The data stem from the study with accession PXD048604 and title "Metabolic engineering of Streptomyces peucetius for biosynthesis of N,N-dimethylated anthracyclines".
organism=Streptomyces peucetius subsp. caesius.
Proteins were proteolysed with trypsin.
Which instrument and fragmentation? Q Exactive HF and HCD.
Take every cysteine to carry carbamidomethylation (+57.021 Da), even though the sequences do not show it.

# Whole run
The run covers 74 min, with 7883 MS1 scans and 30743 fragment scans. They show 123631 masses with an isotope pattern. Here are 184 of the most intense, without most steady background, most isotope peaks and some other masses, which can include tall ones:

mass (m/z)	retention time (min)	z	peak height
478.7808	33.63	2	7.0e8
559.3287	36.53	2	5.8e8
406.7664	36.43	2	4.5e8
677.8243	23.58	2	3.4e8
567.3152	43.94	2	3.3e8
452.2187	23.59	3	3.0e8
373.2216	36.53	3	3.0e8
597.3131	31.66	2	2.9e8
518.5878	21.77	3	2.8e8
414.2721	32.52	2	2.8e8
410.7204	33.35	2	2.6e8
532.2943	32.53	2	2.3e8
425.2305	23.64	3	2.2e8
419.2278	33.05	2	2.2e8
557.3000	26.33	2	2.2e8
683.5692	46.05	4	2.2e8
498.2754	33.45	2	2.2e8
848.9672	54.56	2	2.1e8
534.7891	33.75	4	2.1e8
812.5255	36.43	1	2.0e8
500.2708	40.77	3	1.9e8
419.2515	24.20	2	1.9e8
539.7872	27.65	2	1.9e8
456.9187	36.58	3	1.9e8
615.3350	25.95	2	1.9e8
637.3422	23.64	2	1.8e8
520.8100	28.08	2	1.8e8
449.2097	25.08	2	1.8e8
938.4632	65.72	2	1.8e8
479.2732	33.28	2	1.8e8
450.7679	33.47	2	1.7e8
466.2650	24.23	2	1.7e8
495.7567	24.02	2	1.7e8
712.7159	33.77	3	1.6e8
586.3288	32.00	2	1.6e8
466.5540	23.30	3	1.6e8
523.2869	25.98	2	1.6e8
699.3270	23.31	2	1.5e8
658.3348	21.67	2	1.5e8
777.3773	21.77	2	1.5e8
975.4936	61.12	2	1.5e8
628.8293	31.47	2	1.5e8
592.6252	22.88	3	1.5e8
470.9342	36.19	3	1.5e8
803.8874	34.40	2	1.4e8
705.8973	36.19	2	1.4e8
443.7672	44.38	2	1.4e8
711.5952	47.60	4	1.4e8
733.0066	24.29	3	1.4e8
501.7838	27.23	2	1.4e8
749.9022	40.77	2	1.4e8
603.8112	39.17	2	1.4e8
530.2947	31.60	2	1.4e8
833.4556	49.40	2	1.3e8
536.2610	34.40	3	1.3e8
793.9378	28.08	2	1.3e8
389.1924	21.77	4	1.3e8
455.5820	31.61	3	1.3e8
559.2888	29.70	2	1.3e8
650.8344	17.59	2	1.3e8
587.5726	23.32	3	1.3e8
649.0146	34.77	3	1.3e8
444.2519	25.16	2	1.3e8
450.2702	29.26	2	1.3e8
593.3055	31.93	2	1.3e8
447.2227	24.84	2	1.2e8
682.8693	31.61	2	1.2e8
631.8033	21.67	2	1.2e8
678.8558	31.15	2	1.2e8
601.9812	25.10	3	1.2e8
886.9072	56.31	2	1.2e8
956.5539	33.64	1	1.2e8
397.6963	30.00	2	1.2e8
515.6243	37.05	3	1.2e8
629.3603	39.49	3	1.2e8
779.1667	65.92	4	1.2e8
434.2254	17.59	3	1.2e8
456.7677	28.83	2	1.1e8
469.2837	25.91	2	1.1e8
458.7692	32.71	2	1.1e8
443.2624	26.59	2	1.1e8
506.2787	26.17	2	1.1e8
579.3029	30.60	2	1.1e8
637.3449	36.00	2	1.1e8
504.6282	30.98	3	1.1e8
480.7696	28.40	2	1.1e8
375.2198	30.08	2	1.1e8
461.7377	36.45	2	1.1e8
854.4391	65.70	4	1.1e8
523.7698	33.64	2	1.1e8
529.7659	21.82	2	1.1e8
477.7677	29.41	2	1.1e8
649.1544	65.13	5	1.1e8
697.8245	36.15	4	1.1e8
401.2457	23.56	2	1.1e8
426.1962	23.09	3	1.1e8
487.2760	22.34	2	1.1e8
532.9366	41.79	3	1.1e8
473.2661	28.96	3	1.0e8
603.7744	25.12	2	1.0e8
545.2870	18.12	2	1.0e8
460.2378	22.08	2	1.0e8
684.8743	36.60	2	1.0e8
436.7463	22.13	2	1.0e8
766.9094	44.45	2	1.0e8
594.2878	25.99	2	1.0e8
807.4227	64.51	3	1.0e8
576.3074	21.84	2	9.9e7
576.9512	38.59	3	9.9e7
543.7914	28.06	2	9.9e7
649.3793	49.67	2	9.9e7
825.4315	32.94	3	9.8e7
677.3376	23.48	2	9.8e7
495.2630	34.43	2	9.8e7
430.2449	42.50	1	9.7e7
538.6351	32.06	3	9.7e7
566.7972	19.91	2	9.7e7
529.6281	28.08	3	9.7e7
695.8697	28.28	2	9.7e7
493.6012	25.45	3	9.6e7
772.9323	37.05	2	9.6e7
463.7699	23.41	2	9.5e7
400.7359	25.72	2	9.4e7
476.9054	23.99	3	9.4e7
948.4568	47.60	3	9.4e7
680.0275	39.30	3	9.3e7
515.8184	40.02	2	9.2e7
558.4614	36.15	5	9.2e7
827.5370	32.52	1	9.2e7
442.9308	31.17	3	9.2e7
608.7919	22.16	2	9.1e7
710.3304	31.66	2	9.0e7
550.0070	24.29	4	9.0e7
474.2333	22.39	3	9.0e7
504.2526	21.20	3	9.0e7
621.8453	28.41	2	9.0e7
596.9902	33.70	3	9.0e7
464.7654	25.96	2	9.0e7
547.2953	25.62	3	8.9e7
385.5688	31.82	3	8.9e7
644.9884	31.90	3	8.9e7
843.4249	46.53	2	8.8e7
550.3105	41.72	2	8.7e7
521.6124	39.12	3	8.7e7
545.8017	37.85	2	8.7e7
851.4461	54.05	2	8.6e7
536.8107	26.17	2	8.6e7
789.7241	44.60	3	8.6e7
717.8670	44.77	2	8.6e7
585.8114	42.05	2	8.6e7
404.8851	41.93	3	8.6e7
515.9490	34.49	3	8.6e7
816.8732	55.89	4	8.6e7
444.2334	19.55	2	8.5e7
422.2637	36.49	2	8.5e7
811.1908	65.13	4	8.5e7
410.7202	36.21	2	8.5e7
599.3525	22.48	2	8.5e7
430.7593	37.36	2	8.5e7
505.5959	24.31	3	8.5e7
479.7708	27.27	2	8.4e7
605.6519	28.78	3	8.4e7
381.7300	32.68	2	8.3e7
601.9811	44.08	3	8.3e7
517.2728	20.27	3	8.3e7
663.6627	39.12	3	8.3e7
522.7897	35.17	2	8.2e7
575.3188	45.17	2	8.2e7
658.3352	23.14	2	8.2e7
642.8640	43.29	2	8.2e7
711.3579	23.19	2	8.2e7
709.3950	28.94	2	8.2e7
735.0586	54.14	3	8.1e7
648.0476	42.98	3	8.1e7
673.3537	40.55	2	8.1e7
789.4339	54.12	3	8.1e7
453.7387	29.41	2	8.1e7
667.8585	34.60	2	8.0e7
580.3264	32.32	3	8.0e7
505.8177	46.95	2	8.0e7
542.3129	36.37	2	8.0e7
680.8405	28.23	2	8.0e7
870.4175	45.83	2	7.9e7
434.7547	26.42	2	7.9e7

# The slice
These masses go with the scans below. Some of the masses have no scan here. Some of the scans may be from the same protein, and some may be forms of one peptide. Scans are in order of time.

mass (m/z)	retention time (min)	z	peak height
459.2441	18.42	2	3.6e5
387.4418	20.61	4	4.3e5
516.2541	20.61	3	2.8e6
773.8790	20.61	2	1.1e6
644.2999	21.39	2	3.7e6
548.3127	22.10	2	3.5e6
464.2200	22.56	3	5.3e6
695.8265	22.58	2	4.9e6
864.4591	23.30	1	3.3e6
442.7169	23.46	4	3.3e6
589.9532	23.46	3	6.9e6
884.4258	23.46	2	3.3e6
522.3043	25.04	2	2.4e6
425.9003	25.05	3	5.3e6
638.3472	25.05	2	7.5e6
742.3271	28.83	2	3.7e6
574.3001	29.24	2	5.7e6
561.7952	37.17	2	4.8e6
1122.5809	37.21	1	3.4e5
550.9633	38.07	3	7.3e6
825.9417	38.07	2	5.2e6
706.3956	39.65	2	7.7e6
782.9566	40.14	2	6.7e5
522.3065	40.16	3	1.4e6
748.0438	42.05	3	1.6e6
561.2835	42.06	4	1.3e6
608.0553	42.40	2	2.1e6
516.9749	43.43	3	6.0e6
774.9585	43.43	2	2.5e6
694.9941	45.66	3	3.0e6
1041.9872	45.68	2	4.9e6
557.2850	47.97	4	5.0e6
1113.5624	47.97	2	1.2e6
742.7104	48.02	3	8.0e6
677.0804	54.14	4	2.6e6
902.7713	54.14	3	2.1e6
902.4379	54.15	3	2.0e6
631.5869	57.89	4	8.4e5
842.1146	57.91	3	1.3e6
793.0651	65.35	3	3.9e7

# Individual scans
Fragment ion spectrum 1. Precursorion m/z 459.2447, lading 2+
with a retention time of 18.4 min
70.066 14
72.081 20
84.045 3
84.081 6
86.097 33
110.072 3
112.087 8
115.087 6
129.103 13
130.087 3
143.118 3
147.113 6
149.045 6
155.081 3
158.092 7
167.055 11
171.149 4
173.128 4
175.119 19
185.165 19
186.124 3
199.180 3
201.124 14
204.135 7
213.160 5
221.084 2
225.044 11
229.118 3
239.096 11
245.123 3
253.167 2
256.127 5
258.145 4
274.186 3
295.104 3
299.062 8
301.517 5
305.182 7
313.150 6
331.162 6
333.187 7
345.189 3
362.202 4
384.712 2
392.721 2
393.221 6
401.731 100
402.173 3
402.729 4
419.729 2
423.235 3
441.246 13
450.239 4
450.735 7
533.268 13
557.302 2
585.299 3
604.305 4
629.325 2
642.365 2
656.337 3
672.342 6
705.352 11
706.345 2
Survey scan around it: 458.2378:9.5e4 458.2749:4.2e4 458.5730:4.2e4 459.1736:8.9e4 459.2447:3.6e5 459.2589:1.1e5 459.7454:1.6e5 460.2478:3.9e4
Top hit: DLRAEASR (0.98)
Peak annotations:
mz,ion
175.119,y1
333.187,y3
533.268,y5
345.189,y6 2+
401.731,y7 2+
229.118,b2
585.299,b5
656.337,b6
158.092,y1-NH3
245.123,y2-NH3
672.342,y6-NH3
392.721,y7-H2O 2+
393.221,y7-NH3 2+
201.124,a2
557.302,a5
450.239,p-H2O 2+
450.735,p-NH3 2+
84.045,Imm-E-H2O
86.097,Imm-L/I
112.087,Imm-R-NH3

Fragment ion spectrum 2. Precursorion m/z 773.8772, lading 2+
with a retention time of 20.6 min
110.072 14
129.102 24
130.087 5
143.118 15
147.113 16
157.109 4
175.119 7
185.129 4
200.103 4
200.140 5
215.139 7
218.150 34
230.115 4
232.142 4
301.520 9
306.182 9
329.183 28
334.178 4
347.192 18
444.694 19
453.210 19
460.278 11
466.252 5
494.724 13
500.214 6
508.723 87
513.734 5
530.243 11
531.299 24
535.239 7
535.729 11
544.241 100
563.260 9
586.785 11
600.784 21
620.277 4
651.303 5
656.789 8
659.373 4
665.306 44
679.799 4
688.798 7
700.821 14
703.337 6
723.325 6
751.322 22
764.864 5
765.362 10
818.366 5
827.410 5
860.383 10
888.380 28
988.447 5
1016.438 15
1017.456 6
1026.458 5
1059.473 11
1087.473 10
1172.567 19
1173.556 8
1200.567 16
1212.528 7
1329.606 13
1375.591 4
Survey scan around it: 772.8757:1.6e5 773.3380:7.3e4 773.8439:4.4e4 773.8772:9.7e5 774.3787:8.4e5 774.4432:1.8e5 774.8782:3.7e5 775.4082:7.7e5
Top hit: RYNEGMHQAIEAK (0.99)
Source protein: Protein translocase subunit SecA (secA, A0ABY6I8V9)
Peak annotations:
mz,ion
147.113,y1
218.150,y2
347.192,y3
460.278,y4
659.373,y6
563.260,b4
620.277,b5
751.322,b6
888.380,b7
444.694,b7 2+
1016.438,b8
508.723,b8 2+
1087.473,b9
544.241,b9 2+
1200.567,b10
600.784,b10 2+
1329.606,b11
665.306,b11 2+
700.821,b12 2+
129.102,y1-H2O
130.087,y1-NH3
200.140,y2-H2O
329.183,y3-H2O
500.214,b8-NH3 2+
535.239,b9-H2O 2+
535.729,b9-NH3 2+
656.789,b11-NH3 2+
723.325,a6
860.383,a7
988.447,a8
1172.567,a10
764.864,p-H2O 2+
765.362,p-NH3 2+
185.129,int(AI)
200.103,int(QA)
110.072,Imm-H

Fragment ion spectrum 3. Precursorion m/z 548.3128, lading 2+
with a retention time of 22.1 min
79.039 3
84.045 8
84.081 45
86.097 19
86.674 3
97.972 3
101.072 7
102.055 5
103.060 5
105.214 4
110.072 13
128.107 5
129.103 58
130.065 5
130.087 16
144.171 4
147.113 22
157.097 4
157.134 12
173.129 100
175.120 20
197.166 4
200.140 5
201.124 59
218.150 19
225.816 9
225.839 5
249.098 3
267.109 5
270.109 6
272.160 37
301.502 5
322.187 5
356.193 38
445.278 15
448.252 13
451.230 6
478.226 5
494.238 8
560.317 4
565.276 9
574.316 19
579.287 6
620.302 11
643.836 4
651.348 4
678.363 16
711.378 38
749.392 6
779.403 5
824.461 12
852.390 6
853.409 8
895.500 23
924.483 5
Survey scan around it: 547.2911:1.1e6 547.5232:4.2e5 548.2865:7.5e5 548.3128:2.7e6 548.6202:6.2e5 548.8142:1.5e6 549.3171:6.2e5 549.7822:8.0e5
Top hit: TVAIHEAGVAK (0.99)
Source protein: Protein translocase subunit SecA (secA, A0ABY6I8V9)
Peak annotations:
mz,ion
147.113,y1
218.150,y2
445.278,y5
574.316,y6
711.378,y7
356.193,y7 2+
824.461,y8
895.500,y9
448.252,y9 2+
201.124,b2
272.160,b3
651.348,b6
779.403,b8
129.103,y1-H2O
130.087,y1-NH3
200.140,y2-H2O
173.129,a2
157.097,int(GV)
249.098,int(HE-H2O)
267.109,int(HE)
322.187,int(AIH)
451.230,int(AIHE)
84.045,Imm-E-H2O
84.081,Imm-K-NH3
86.097,Imm-L/I
102.055,Imm-E
110.072,Imm-H

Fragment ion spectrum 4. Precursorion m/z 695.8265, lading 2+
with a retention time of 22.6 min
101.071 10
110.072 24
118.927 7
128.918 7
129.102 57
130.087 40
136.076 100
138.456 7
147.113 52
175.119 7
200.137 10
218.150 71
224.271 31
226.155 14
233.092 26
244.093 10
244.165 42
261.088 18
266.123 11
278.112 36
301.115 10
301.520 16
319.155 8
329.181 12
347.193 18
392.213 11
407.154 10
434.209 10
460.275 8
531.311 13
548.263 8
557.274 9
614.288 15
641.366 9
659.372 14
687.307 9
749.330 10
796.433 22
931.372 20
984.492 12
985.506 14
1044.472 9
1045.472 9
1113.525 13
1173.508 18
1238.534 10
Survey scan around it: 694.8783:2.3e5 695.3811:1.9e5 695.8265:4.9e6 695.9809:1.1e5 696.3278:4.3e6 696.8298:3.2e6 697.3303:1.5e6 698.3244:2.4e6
Compared with scan 2, the neutral mass is about 156.10 Da lighter. The peaks in common include that scan's y1, y2, y3, y4 and y6. Moved by the same mass: that scan's b4 to 407.154 (b3 here), b9 to 931.372 (b8 here), b10 to 1044.472 (b9 here), b11 to 1173.508 (b10 here).
Top hit: YNEGMHQAIEAK (0.99)
Source protein: Protein translocase subunit SecA (secA, A0ABY6I8V9)
Peak annotations:
mz,ion
147.113,y1
218.150,y2
347.193,y3
460.275,y4
531.311,y5
659.372,y6
796.433,y7
984.492,y9
1113.525,y10
557.274,y10 2+
614.288,y11 2+
278.112,b2
407.154,b3
931.372,b8
1044.472,b9
1173.508,b10
129.102,y1-H2O
130.087,y1-NH3
329.181,y3-H2O
641.366,y6-H2O
548.263,y10-H2O 2+
261.088,b2-NH3
687.307,p-NH3 2+
244.093,int(NE)
266.123,int(HQ)
301.115,int(NEG)
101.071,Imm-Q
110.072,Imm-H
136.076,Imm-Y
1045.472,b9 13C

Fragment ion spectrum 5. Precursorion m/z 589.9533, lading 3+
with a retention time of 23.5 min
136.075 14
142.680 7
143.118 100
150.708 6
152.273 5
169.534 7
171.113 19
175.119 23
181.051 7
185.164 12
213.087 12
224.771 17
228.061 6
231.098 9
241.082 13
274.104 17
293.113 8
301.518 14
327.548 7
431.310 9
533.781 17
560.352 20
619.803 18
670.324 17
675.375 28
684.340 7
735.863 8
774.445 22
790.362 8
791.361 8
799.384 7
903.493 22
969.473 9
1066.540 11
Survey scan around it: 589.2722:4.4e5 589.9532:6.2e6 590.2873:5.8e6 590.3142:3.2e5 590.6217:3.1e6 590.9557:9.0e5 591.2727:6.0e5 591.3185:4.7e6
Top hit: GIEETGDYEVDEKKR (0.99)
Source protein: Protein translocase subunit SecA (secA, A0ABY6I8V9)
Peak annotations:
mz,ion
175.119,y1
431.310,y3
560.352,y4
675.375,y5
774.445,y6
903.493,y7
1066.540,y8
533.781,y8 2+
619.803,y10 2+
670.324,y11 2+
799.384,y13 2+
171.113,b2
790.362,y13-H2O 2+
143.118,a2
213.087,int(ET-H2O)
231.098,int(ET)
274.104,int(TGD)
293.113,int(YE)
136.075,Imm-Y

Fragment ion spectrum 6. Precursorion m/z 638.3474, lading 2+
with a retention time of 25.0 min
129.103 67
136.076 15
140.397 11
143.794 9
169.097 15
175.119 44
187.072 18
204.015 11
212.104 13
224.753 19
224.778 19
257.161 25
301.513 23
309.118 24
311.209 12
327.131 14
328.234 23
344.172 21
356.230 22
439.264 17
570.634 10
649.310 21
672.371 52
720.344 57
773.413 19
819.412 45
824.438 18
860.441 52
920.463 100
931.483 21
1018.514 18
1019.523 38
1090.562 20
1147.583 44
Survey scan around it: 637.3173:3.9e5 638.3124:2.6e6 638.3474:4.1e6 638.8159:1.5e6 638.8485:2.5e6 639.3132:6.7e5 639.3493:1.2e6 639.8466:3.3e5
Top hit: KGAVTVATNMAGR (0.99)
Source protein: Protein translocase subunit SecA (secA, A0ABY6I8V9)
Peak annotations:
mz,ion
175.119,y1
649.310,y6
720.344,y7
819.412,y8
920.463,y9
1019.523,y10
1090.562,y11
1147.583,y12
257.161,b3
356.230,b4
169.097,b2-NH3
439.264,b5-H2O
328.234,a4
Likely interfering peptide: EGASASTPSLAER (2+), giving b2 187.072, y6 672.371, y7 773.413, y8 860.441, y9 931.483, y10 1018.514

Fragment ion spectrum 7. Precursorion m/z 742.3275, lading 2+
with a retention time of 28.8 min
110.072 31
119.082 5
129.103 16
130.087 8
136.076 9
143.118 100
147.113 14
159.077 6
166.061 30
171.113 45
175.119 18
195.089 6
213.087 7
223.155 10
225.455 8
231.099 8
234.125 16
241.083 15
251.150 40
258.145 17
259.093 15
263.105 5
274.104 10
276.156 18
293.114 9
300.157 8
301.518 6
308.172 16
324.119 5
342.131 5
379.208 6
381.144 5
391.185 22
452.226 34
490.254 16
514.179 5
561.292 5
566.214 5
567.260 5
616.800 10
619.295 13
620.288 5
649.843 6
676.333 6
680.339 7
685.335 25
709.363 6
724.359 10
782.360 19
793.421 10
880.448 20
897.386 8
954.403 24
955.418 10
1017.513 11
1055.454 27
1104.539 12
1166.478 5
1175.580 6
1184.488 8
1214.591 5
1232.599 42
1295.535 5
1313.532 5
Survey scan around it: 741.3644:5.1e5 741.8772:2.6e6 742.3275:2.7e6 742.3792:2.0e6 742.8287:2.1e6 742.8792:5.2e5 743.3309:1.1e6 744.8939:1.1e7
Compared with scan 5, the neutral mass is about 284.20 Da lighter. Recurring here: scan 5's b2. Shifted by that mass: scan 5's y3 to 147.113 (y1 here), y4 to 276.156 (y2 here), y5 to 391.185 (y3 here), y6 to 490.254 (y4 here), y7 to 619.295 (y5 here).
Top hit: GIEETGDYEVDEK (0.99)
Source protein: Protein translocase subunit SecA (secA, A0ABY6I8V9)
Peak annotations:
mz,ion
147.113,y1
276.156,y2
391.185,y3
490.254,y4
619.295,y5
782.360,y6
897.386,y7
954.403,y8
1055.454,y9
1184.488,y10
1313.532,y11
171.113,b2
300.157,b3
129.103,y1-H2O
130.087,y1-NH3
258.145,y2-H2O
1166.478,y10-H2O
1295.535,y11-H2O
143.118,a2
159.077,int(TG)
213.087,int(ET-H2O)
231.099,int(ET)
241.083,int(EE-H2O)
259.093,int(EE)
274.104,int(TGD)
293.114,int(YE)
136.076,Imm-Y
Likely interfering peptide: IHGASHSLLDYNR (2+), giving y1 175.119, b2 251.150, b3 308.172, b4 379.208, y3 452.226, y5 680.339, y6 793.421, y7 880.448, y8 1017.513, y9 1104.539, y10 1175.580, y11 1232.599

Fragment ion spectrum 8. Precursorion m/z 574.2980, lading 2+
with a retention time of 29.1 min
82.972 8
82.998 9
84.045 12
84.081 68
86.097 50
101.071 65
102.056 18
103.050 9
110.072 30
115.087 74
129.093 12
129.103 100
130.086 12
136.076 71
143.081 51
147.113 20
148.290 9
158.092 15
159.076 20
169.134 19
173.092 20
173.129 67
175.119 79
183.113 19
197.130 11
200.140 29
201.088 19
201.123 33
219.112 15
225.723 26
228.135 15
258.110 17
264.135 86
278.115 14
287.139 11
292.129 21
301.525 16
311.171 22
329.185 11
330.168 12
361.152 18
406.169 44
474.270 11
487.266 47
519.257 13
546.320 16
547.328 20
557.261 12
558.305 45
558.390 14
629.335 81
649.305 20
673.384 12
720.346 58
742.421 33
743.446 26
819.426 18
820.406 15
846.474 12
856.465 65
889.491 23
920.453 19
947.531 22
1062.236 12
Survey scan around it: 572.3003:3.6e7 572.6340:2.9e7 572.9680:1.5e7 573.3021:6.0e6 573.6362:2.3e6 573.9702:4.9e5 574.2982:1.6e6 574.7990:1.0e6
Compared with scan 6, this peptide measures about 128.10 Da lighter. Shared peaks include scan 6's y1, y6, y7, y8 and y9. Shifted by that mass: scan 6's b4 to 228.135 (b3 here).
Top hit: GAVTVATNMAGR (0.70)
Source protein: Protein translocase subunit SecA (secA, A0ABY6I8V9), if the peptide is right
Peak annotations:
mz,ion
175.119,y1
649.305,y6
720.346,y7
819.426,y8
920.453,y9
228.135,b3
329.185,b4
158.092,y1-NH3
311.171,b4-H2O
101.071,a2
200.140,a3

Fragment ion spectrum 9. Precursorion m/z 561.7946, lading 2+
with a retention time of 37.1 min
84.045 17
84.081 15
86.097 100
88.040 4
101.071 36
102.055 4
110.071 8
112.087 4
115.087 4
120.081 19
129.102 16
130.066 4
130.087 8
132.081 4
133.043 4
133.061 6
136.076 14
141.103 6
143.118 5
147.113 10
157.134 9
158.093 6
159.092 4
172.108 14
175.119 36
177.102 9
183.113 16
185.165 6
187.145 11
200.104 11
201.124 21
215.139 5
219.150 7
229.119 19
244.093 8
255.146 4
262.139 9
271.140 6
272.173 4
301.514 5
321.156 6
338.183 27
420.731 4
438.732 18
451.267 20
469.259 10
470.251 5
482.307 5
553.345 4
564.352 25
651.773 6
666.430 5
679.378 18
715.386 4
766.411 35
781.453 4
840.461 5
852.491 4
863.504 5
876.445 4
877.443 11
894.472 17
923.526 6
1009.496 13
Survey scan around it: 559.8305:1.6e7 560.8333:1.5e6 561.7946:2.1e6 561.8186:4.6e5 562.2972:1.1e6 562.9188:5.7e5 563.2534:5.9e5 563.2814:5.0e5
Top hit: LDQSDLIYR (0.99)
Source protein: Protein translocase subunit SecA (secA, A0ABY6I8V9)
Peak annotations:
mz,ion
175.119,y1
338.183,y2
451.267,y3
564.352,y4
679.378,y5
766.411,y6
894.472,y7
1009.496,y8
229.119,b2
158.093,y1-NH3
321.156,y2-NH3
877.443,y7-NH3
438.732,y7-H2O 2+
201.124,a2
244.093,int(DQ)
84.045,Imm-Q-NH3
86.097,Imm-L/I
88.040,Imm-D
101.071,Imm-Q
112.087,Imm-R-NH3
136.076,Imm-Y

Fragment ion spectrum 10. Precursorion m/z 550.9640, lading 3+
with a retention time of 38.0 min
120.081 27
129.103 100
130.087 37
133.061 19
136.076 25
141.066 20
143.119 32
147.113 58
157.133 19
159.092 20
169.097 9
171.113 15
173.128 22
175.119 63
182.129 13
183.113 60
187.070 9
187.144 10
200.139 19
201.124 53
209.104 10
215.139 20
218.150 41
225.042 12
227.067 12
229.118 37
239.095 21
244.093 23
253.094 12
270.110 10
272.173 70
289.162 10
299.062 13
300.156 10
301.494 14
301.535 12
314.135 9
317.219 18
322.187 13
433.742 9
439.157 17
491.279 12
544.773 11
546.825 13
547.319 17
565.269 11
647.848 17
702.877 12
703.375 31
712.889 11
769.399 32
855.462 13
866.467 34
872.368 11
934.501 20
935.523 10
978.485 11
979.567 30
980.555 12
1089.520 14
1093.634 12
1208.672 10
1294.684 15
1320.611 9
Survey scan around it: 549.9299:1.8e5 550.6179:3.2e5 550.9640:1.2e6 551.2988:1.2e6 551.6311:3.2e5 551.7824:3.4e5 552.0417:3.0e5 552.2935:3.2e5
Against scan 9, this peptide measures about 528.30 Da heavier. Shared peaks include that scan's b2. Moved by the same mass: that scan's y2 to 866.467 (y7 here), y3 to 979.567 (y8 here).
Top hit: LDQSDLIYRTEVAK (0.99)
Source protein: Protein translocase subunit SecA (secA, A0ABY6I8V9)
Peak annotations:
mz,ion
147.113,y1
218.150,y2
317.219,y3
866.467,y7
433.742,y7 2+
979.567,y8
546.825,y9 2+
647.848,y11 2+
769.399,y13 2+
229.118,b2
129.103,y1-H2O
130.087,y1-NH3
200.139,y2-H2O
702.877,y12-H2O 2+
703.375,y12-NH3 2+
201.124,a2
300.156,int(EVA)
136.076,Imm-Y

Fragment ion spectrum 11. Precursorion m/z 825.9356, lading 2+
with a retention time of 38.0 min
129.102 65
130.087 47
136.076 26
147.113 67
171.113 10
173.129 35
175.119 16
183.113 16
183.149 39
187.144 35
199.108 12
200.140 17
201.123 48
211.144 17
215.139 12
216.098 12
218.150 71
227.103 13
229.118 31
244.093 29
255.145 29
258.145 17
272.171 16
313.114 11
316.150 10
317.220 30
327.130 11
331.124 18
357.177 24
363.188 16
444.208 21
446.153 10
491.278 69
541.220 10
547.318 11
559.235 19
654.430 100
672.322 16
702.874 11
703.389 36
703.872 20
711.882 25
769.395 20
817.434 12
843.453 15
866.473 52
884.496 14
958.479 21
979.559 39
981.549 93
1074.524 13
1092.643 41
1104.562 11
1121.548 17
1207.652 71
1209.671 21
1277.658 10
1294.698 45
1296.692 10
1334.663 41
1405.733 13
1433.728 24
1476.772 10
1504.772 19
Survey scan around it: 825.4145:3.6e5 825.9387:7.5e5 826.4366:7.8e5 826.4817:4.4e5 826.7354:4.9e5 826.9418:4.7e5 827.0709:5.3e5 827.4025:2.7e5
Same neutral mass as scan 10, in a different charge state and at about the same time. The peaks in common include scan 10's b2, y1, y2, y3, y7, y8 and y13 2+.
Top hit: LDQSDLIYRTEVAK (0.90)
Source protein: Protein translocase subunit SecA (secA, A0ABY6I8V9)
Peak annotations:
mz,ion
147.113,y1
218.150,y2
317.220,y3
866.473,y7
979.559,y8
1092.643,y9
1207.652,y10
1294.698,y11
711.882,y12 2+
769.395,y13 2+
229.118,b2
357.177,b3
444.208,b4
559.235,b5
672.322,b6
1104.562,b9
1334.663,b11
1433.728,b12
1504.772,b13
129.102,y1-H2O
130.087,y1-NH3
200.140,y2-H2O
1277.658,y11-NH3
1405.733,y12-NH3
702.874,y12-H2O 2+
541.220,b5-H2O
201.123,a2
1476.772,a13
817.434,p-NH3 2+
171.113,int(VA)
216.098,int(QS)
244.093,int(DQ)
313.114,int(DQS-H2O)
316.150,int(SDL)
331.124,int(DQS)
446.153,int(DQSD)
136.076,Imm-Y

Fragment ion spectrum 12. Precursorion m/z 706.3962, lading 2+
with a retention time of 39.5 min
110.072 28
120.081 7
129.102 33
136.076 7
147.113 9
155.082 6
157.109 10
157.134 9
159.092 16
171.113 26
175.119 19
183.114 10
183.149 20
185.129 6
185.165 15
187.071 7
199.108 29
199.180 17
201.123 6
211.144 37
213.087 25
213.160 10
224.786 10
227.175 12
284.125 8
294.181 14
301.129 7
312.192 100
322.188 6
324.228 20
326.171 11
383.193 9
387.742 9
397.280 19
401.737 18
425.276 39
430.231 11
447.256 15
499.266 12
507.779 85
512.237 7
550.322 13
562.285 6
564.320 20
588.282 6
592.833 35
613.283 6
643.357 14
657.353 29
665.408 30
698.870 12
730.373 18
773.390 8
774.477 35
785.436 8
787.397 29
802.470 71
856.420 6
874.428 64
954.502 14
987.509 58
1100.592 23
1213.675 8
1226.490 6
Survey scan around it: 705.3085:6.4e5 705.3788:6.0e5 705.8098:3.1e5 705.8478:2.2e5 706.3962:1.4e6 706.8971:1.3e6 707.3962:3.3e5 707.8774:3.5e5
Top hit: TPLIISGPADQATK (0.99)
Source protein: Protein translocase subunit SecA (secA, A0ABY6I8V9)
Peak annotations:
mz,ion
147.113,y1
447.256,y4
562.285,y5
730.373,y7
787.397,y8
874.428,y9
987.509,y10
1100.592,y11
1213.675,y12
199.108,b2
312.192,b3
425.276,b4
129.102,y1-H2O
430.231,y4-NH3
856.420,y9-H2O
294.181,b3-H2O
171.113,a2
397.280,a4
284.125,int(PAD)
324.228,int(PLI)

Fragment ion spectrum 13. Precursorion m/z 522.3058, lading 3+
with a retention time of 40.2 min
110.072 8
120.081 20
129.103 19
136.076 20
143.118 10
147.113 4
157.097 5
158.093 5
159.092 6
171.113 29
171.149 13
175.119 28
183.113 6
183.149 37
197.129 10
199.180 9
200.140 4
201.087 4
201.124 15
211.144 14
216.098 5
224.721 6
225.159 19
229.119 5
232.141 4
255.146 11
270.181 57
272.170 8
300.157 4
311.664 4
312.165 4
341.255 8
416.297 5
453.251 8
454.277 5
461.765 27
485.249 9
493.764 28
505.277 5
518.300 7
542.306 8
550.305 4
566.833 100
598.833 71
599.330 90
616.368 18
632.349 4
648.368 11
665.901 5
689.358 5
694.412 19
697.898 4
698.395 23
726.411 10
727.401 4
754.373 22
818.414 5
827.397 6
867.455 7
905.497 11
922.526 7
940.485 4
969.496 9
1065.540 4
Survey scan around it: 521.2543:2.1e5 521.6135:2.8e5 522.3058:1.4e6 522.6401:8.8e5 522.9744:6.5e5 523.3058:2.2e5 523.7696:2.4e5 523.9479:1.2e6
Top hit: LGVVPIPTNRPM[+15.9949]VR (0.99)
Source protein: Protein translocase subunit SecA (secA, A0ABY6I8V9)
Peak annotations:
mz,ion
175.119,y1
493.764,y8 2+
550.305,y9 2+
598.833,y10 2+
648.368,y11 2+
697.898,y12 2+
726.411,y13 2+
171.113,b2
270.181,b3
158.093,y1-NH3
454.277,y4-CH4SO
922.526,y8-CH4SO
969.496,y8-NH3
461.765,y8-CH4SO 2+
485.249,y8-NH3 2+
566.833,y10-CH4SO 2+
616.368,y11-CH4SO 2+
665.901,y12-CH4SO 2+
694.412,y13-CH4SO 2+
143.118,a2
599.330,y10 2+ 13C

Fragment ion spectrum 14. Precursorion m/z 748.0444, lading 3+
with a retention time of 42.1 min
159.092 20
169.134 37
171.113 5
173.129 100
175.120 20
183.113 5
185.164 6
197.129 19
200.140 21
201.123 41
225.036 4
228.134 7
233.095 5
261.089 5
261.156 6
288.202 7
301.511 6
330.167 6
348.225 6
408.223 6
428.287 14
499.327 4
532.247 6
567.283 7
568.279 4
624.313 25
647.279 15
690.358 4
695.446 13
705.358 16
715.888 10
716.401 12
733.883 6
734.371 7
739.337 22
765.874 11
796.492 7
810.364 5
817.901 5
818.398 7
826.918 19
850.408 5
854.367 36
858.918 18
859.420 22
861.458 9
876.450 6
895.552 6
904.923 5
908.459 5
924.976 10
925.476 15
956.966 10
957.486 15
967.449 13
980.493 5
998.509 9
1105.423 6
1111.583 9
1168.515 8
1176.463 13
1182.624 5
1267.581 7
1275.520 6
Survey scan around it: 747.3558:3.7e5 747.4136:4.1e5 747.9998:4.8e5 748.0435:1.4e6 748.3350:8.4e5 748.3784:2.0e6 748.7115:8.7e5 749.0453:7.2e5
Top hit: SLEPVWSNM[+15.9949]ALHRPAEFNK (0.99)
Peak annotations:
mz,ion
261.156,y2
408.223,y3
705.358,y6
861.458,y7
998.509,y8
1111.583,y9
1182.624,y10
765.874,y13 2+
858.918,y14 2+
908.459,y15 2+
956.966,y16 2+
201.123,b2
330.167,b3
817.901,b14 2+
980.493,y8-H2O
733.883,y13-CH4SO 2+
826.918,y14-CH4SO 2+
850.408,y14-NH3 2+
876.450,y15-CH4SO 2+
924.976,y16-CH4SO 2+
183.113,b2-H2O
173.129,a2
159.092,Imm-W
818.398,b14 2+ 13C
859.420,y14 2+ 13C
925.476,y16-CH4SO 2+ 13C

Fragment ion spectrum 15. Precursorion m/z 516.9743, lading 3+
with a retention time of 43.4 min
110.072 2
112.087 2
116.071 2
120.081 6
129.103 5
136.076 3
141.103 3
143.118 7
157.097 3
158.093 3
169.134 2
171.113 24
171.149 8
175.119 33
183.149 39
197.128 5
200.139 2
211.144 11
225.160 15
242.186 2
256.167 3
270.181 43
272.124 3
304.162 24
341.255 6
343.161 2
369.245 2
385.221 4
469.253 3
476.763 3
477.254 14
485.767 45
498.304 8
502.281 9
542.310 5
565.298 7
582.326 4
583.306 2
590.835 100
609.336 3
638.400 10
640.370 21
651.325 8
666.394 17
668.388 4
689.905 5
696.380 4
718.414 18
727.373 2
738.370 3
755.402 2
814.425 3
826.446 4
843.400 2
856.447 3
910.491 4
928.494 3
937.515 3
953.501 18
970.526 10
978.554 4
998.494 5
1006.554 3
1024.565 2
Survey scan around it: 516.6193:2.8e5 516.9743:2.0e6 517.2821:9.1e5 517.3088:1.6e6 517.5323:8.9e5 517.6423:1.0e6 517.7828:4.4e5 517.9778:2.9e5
Relative to scan 13, this peptide measures about 15.99 Da lighter. The peaks in common include scan 13's b2, b3 and y1. Moved by the same mass, divided by the ion's charge: scan 13's y8 2+ to 485.767, y9 2+ to 542.310, y10 2+ to 590.835, y11 2+ to 640.370, y12 2+ to 689.905.
Top hit: LGVVPIPTNRPMVR (0.99)
Source protein: Protein translocase subunit SecA (secA, A0ABY6I8V9)
Peak annotations:
mz,ion
175.119,y1
502.281,y4
970.526,y8
485.767,y8 2+
542.310,y9 2+
590.835,y10 2+
640.370,y11 2+
689.905,y12 2+
718.414,y13 2+
171.113,b2
270.181,b3
158.093,y1-NH3
755.402,y6-NH3
856.447,y7-NH3
953.501,y8-NH3
476.763,y8-H2O 2+
477.254,y8-NH3 2+
582.326,y10-NH3 2+
143.118,a2
242.186,a3
129.103,int(GV-CO)
157.097,int(GV)
169.134,int(VP-CO)
183.149,int(PI-CO)
197.128,int(VP)
211.144,int(PI)
256.167,int(GVV)
469.253,int(PTNR)
112.087,Imm-R-NH3

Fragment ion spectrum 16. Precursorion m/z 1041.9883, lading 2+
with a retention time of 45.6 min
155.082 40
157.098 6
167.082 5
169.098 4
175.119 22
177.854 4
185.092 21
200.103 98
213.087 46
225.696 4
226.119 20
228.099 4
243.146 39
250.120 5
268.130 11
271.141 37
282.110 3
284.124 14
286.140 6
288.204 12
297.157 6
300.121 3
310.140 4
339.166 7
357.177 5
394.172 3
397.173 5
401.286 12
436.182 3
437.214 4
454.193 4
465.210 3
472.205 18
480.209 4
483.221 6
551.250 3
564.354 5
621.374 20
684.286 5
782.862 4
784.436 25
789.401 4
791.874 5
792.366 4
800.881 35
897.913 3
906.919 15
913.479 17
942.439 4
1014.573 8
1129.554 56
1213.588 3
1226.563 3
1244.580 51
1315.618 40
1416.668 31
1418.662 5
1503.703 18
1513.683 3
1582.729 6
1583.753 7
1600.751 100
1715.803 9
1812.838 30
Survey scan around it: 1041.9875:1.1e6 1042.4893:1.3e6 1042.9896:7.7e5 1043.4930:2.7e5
Top hit: AGAAPDPSTADSEEYGYILR (0.99)
Peak annotations:
mz,ion
175.119,y1
288.204,y2
401.286,y3
564.354,y4
621.374,y5
784.436,y6
913.479,y7
1129.554,y9
1244.580,y10
1315.618,y11
1416.668,y12
1503.703,y13
1600.751,y14
800.881,y14 2+
1812.838,y16
906.919,y16 2+
942.439,y17 2+
200.103,b3
271.141,b4
483.221,b6
1226.563,y10-H2O
1582.729,y14-H2O
791.874,y14-H2O 2+
792.366,y14-NH3 2+
897.913,y16-H2O 2+
465.210,b6-H2O
243.146,a4
157.098,int(PS-CO)
167.082,int(PS-H2O)
169.098,int(AP)
185.092,int(PS)
213.087,int(PD)
268.130,int(PST-H2O)
282.110,int(DPS-H2O)
284.124,int(APD)
286.140,int(PST)
297.157,int(GAAP)
300.121,int(DPS)
310.140,int(PDP)
357.177,int(PSTA)
397.173,int(PDPS)
472.205,int(PSTAD)

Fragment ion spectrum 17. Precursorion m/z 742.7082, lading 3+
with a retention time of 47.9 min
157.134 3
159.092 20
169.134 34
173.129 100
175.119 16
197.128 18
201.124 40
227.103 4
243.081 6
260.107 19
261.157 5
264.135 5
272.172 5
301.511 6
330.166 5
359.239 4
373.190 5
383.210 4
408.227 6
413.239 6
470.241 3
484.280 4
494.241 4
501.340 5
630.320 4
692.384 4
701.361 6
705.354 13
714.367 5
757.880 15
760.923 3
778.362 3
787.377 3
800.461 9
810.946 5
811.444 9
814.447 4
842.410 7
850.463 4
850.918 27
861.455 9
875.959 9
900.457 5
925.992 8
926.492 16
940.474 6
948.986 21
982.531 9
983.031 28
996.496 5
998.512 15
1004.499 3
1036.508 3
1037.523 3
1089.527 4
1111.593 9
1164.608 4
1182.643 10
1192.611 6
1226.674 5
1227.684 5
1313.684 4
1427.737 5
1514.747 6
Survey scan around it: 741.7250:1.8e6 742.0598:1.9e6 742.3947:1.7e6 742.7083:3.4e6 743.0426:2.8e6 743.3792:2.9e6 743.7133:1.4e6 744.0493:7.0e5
Compared with scan 14, this peptide measures about 16.01 Da lighter. Shared peaks include scan 14's b3, y2, y3, y6, y7, y8, y9 and y10. Moved by the same mass, divided by the ion's charge: scan 14's y13 2+ to 757.880, y14 2+ to 850.918, y15 2+ to 900.457.
Top hit: SLEPVWSNMALHRPAEFNK (0.99)
Peak annotations:
mz,ion
261.157,y2
408.227,y3
705.354,y6
861.455,y7
998.512,y8
1111.593,y9
1182.643,y10
1313.684,y11
1427.737,y12
714.367,y12 2+
1514.747,y13
757.880,y13 2+
850.918,y14 2+
900.457,y15 2+
948.986,y16 2+
201.124,b2
330.166,b3
1164.608,y10-H2O
842.410,y14-NH3 2+
940.474,y16-NH3 2+
1004.499,y17-H2O 2+
173.129,a2
169.134,int(PV-CO)
197.128,int(PV)
227.103,int(EP)
383.210,int(PVW)
470.241,int(PVWS)
159.092,Imm-W
Likely interfering peptide: MQLTETHRPTLDQALEAIR (3+), giving y1 175.119, b2 260.107, y3 359.239, b3 373.190, y7 800.461, y11 1226.674

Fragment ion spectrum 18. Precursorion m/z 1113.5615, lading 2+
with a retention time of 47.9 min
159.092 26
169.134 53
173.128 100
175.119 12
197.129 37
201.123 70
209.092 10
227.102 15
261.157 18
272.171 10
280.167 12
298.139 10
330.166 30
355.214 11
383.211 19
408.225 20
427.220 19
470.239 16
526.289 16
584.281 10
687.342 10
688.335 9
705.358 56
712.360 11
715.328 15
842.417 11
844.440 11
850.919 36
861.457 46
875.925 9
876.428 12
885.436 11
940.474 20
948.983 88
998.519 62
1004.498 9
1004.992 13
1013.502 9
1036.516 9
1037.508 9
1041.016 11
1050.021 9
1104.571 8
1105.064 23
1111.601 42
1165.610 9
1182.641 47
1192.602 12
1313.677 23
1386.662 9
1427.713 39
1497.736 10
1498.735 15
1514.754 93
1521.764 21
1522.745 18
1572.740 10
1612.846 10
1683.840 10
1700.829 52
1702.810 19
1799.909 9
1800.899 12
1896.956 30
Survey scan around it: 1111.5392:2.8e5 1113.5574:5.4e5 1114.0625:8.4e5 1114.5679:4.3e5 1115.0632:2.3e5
Same neutral mass as scan 17, in a different charge state and at about the same time. Shared peaks include scan 17's y8, y9, y10, y11, y12, y13, y14 2+ and y16 2+.
Top hit: SLEPVWSNMALHRPAEFNK (0.99)
Peak annotations:
mz,ion
261.157,y2
408.225,y3
705.358,y6
861.457,y7
998.519,y8
1111.601,y9
1182.641,y10
1313.677,y11
1427.713,y12
1514.754,y13
1700.829,y14
850.919,y14 2+
1799.909,y15
1896.956,y16
948.983,y16 2+
1013.502,y17 2+
201.123,b2
330.166,b3
427.220,b4
526.289,b5
712.360,b6
1521.764,b13
687.342,y6-H2O
688.335,y6-NH3
844.440,y7-NH3
1165.610,y10-NH3
1497.736,y13-NH3
842.417,y14-NH3 2+
940.474,y16-NH3 2+
1004.498,y17-H2O 2+
1004.992,y17-NH3 2+
1800.899,b16-H2O
173.128,a2
169.134,int(PV-CO)
197.129,int(PV)
209.092,int(EP-H2O)
227.102,int(EP)
298.139,int(PAE)
383.211,int(PVW)
470.239,int(PVWS)
584.281,int(PVWSN)
715.328,int(PVWSNM)
159.092,Imm-W
1498.735,y13-NH3 13C

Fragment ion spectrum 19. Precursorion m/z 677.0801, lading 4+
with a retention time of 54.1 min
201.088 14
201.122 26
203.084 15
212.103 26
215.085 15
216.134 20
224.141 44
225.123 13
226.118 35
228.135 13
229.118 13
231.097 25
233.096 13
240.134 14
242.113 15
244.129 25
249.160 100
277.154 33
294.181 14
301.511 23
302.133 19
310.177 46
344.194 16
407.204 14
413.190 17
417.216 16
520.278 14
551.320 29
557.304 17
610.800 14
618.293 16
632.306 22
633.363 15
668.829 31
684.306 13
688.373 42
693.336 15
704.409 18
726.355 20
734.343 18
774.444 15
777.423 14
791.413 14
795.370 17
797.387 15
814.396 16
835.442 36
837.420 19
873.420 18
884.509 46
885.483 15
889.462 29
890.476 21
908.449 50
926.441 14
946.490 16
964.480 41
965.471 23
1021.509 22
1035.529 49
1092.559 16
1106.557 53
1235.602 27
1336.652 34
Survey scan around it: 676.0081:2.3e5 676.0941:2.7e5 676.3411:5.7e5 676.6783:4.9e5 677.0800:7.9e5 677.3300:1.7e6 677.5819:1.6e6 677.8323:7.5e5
Top hit: LYDKLSGMTGTAMTEAAEFHQIYK (0.99)
Source protein: Protein translocase subunit SecA (secA, A0ABY6I8V9)
Peak annotations:
mz,ion
310.177,y2
551.320,y4
688.373,y5
835.442,y6
964.480,y7
1035.529,y8
1106.557,y9
1235.602,y10
1336.652,y11
668.829,y11 2+
734.343,y12 2+
277.154,b2
520.278,b4
633.363,b5
777.423,b7
908.449,b8
946.490,y7-H2O
610.800,b12-H2O 2+
249.160,a2
201.088,int(EA)
201.122,int(LS)
203.084,int(AM)
215.085,int(MT-H2O)
216.134,int(DK-CO)
231.097,int(TE)
233.096,int(MT)
244.129,int(DK)
302.133,int(TEA)
413.190,int(FHQ)

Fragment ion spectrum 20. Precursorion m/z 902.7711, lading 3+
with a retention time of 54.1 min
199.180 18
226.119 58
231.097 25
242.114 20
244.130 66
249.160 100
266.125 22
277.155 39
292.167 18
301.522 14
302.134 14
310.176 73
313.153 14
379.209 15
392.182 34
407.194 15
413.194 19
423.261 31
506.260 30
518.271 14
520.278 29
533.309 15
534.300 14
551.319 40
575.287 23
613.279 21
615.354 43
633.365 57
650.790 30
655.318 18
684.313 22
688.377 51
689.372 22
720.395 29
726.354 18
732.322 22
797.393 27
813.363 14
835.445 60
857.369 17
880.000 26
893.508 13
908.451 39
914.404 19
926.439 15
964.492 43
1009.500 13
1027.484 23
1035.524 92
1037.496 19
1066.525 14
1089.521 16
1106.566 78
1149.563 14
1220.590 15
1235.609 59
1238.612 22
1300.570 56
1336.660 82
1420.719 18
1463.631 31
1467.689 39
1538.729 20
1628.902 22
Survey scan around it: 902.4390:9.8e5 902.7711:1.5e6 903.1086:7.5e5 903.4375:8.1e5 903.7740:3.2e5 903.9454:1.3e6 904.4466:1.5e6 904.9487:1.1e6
Top hit: LYDKLSGMTGTAMTEAAEFHQIYK as its M+1 isotope (0.99)
Source protein: Protein translocase subunit SecA (secA, A0ABY6I8V9)
Peak annotations:
mz,ion
310.176,y2
423.261,y3
551.319,y4
688.377,y5
835.445,y6
964.492,y7
1035.524,y8
518.271,y8 2+
1106.566,y9
1235.609,y10
1336.660,y11
1467.689,y12
1538.729,y13
277.155,b2
392.182,b3
520.278,b4
633.365,b5
720.395,b6
908.451,b8
1009.500,b9
1066.525,b10
1238.612,b12
292.167,y2-H2O
533.309,y4-H2O
534.300,y4-NH3
615.354,b5-H2O
1149.563,b11-H2O
575.287,b11-H2O 2+
1220.590,b12-H2O
249.160,a2
231.097,int(TE)
244.130,int(DK)
266.125,int(HQ)
302.134,int(TEA)
379.209,int(HQI)
407.194,int(YDK)
413.194,int(FHQ)

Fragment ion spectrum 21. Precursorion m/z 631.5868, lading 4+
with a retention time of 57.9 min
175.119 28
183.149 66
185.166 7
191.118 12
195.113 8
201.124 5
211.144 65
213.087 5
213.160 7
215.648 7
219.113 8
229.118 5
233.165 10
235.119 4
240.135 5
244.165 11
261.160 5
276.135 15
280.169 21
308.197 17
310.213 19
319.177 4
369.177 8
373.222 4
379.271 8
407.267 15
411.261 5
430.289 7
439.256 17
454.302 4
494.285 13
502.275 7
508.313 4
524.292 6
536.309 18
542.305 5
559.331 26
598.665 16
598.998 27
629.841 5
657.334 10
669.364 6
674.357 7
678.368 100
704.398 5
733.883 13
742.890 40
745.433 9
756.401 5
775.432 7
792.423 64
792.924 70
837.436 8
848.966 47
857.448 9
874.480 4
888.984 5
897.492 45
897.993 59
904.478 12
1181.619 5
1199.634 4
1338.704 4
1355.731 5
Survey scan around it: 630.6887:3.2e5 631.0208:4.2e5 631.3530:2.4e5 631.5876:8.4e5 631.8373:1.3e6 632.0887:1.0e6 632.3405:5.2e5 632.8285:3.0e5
Top hit: FAGAFLFDTPHYGIAVAPGHPIPK (0.60)
Peak annotations:
mz,ion
244.165,y2
454.302,y4
745.433,y7
373.222,y7 2+
219.113,b2
276.135,b3
191.118,a2

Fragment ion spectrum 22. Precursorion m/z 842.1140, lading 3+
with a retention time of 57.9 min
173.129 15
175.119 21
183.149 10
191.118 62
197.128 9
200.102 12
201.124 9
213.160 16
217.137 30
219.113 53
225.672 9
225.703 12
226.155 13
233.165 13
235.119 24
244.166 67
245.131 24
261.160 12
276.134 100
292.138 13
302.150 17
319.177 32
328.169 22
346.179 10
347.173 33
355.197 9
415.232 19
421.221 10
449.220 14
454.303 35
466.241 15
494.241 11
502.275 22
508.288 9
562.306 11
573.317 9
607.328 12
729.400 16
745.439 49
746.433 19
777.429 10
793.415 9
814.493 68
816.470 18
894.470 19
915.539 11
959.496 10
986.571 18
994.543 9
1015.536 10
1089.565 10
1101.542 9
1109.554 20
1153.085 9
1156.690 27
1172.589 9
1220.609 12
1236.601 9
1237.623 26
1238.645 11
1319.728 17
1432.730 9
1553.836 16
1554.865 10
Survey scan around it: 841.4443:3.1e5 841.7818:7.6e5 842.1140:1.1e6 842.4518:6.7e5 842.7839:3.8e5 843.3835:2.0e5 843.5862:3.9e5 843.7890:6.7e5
Top hit: FAGAFLFDTPHYGIAVAPGHPIPK as its M+1 isotope (0.99)
Peak annotations:
mz,ion
244.166,y2
454.303,y4
745.439,y7
816.470,y8
915.539,y9
986.571,y10
1156.690,y12
1319.728,y13
1553.836,y15
777.429,y15 2+
1015.536,y19 2+
219.113,b2
276.134,b3
347.173,b4
494.241,b5
607.328,b6
226.155,y2-H2O
191.118,a2
319.177,a4
200.102,int(AGA)
233.165,int(FL-CO)
235.119,int(PH)
261.160,int(FL)
502.275,int(PGHPI)

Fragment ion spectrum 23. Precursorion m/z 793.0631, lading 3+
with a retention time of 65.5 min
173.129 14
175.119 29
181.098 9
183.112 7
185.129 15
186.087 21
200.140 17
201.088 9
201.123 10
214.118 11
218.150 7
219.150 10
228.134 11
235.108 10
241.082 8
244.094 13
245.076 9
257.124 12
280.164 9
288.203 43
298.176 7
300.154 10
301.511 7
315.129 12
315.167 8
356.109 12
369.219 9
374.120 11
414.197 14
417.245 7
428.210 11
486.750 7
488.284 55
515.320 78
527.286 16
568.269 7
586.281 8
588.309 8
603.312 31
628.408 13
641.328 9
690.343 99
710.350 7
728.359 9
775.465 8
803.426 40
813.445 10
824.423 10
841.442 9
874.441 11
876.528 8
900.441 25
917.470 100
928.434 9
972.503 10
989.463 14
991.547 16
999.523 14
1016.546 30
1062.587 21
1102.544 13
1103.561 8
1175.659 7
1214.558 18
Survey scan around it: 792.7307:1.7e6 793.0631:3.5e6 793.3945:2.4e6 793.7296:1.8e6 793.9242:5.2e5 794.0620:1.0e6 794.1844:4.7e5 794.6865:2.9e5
Top hit: IADQVNSIEEDFVNLSDAELR (0.90)
Source protein: Protein translocase subunit SecA (secA, A0ABY6I8V9)
Peak annotations:
mz,ion
175.119,y1
288.203,y2
417.245,y3
488.284,y4
603.312,y5
690.343,y6
803.426,y7
917.470,y8
1016.546,y9
185.129,b2
300.154,b3
527.286,b5
641.328,b6
728.359,b7
841.442,b8
1214.558,b11
586.281,y5-NH3
900.441,y8-NH3
710.350,b7-H2O
824.423,b8-NH3
813.445,a8
173.129,int(SI-CO)
183.112,int(SI-H2O)
200.140,int(QV-CO)
201.088,int(AE)
201.123,int(SI)
214.118,int(VN)
228.134,int(QV)
244.094,int(DQ)
245.076,int(ED)
315.129,int(ADQ)
315.167,int(NSI)
356.109,int(EED-H2O)
374.120,int(EED)
414.197,int(ADQV)

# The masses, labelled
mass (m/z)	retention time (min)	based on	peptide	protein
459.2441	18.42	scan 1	DLRAEASR	-
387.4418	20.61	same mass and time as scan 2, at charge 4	RYNEGMHQAIEAK	secA
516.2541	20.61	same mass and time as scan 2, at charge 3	RYNEGMHQAIEAK	secA
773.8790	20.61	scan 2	RYNEGMHQAIEAK	secA
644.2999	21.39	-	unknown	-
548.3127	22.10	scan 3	TVAIHEAGVAK	secA
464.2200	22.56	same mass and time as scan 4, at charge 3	YNEGMHQAIEAK	secA
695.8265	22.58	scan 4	YNEGMHQAIEAK	secA
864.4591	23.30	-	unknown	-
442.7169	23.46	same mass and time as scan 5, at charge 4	GIEETGDYEVDEKKR	secA
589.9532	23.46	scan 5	GIEETGDYEVDEKKR	secA
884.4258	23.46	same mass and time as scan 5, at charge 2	GIEETGDYEVDEKKR	secA
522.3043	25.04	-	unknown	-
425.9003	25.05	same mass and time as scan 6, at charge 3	KGAVTVATNMAGR	secA
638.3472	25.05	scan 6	KGAVTVATNMAGR	secA
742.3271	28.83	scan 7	GIEETGDYEVDEK	secA
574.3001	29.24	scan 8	GAVTVATNMAGR (uncertain)	secA, if the peptide is right
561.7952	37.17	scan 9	LDQSDLIYR	secA
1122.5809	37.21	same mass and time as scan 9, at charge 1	LDQSDLIYR	secA
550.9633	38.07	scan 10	LDQSDLIYRTEVAK	secA
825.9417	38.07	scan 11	LDQSDLIYRTEVAK	secA
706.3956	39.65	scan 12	TPLIISGPADQATK	secA
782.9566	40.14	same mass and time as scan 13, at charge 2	LGVVPIPTNRPM[+15.9949]VR	secA
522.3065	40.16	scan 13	LGVVPIPTNRPM[+15.9949]VR	secA
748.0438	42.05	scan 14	SLEPVWSNM[+15.9949]ALHRPAEFNK	-
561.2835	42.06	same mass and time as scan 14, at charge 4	SLEPVWSNM[+15.9949]ALHRPAEFNK	-
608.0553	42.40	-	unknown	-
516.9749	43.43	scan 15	LGVVPIPTNRPMVR	secA
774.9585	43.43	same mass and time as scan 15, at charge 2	LGVVPIPTNRPMVR	secA
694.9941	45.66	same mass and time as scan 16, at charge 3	AGAAPDPSTADSEEYGYILR	-
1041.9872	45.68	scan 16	AGAAPDPSTADSEEYGYILR	-
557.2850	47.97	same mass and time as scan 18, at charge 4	SLEPVWSNMALHRPAEFNK	-
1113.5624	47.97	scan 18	SLEPVWSNMALHRPAEFNK	-
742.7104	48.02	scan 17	SLEPVWSNMALHRPAEFNK	-
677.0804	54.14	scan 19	LYDKLSGMTGTAMTEAAEFHQIYK	secA
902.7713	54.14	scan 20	LYDKLSGMTGTAMTEAAEFHQIYK as its M+1 isotope	secA
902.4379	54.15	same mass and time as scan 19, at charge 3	LYDKLSGMTGTAMTEAAEFHQIYK	secA
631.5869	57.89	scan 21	FAGAFLFDTPHYGIAVAPGHPIPK (uncertain)	-
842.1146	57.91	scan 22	FAGAFLFDTPHYGIAVAPGHPIPK as its M+1 isotope	-
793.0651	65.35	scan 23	IADQVNSIEEDFVNLSDAELR	secA

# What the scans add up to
- Scans 2, 3, 4, 5, 6, 7, 9, 10, 11, 12, 13, 15, 19, 20 and 23: 12 peptides of Protein translocase subunit SecA (secA, A0ABY6I8V9). These scans cover residues 22-42, 219-232, 255-280, 340-352, 375-426 and 489-501 of its 938 residues. Scan 8 may belong here too.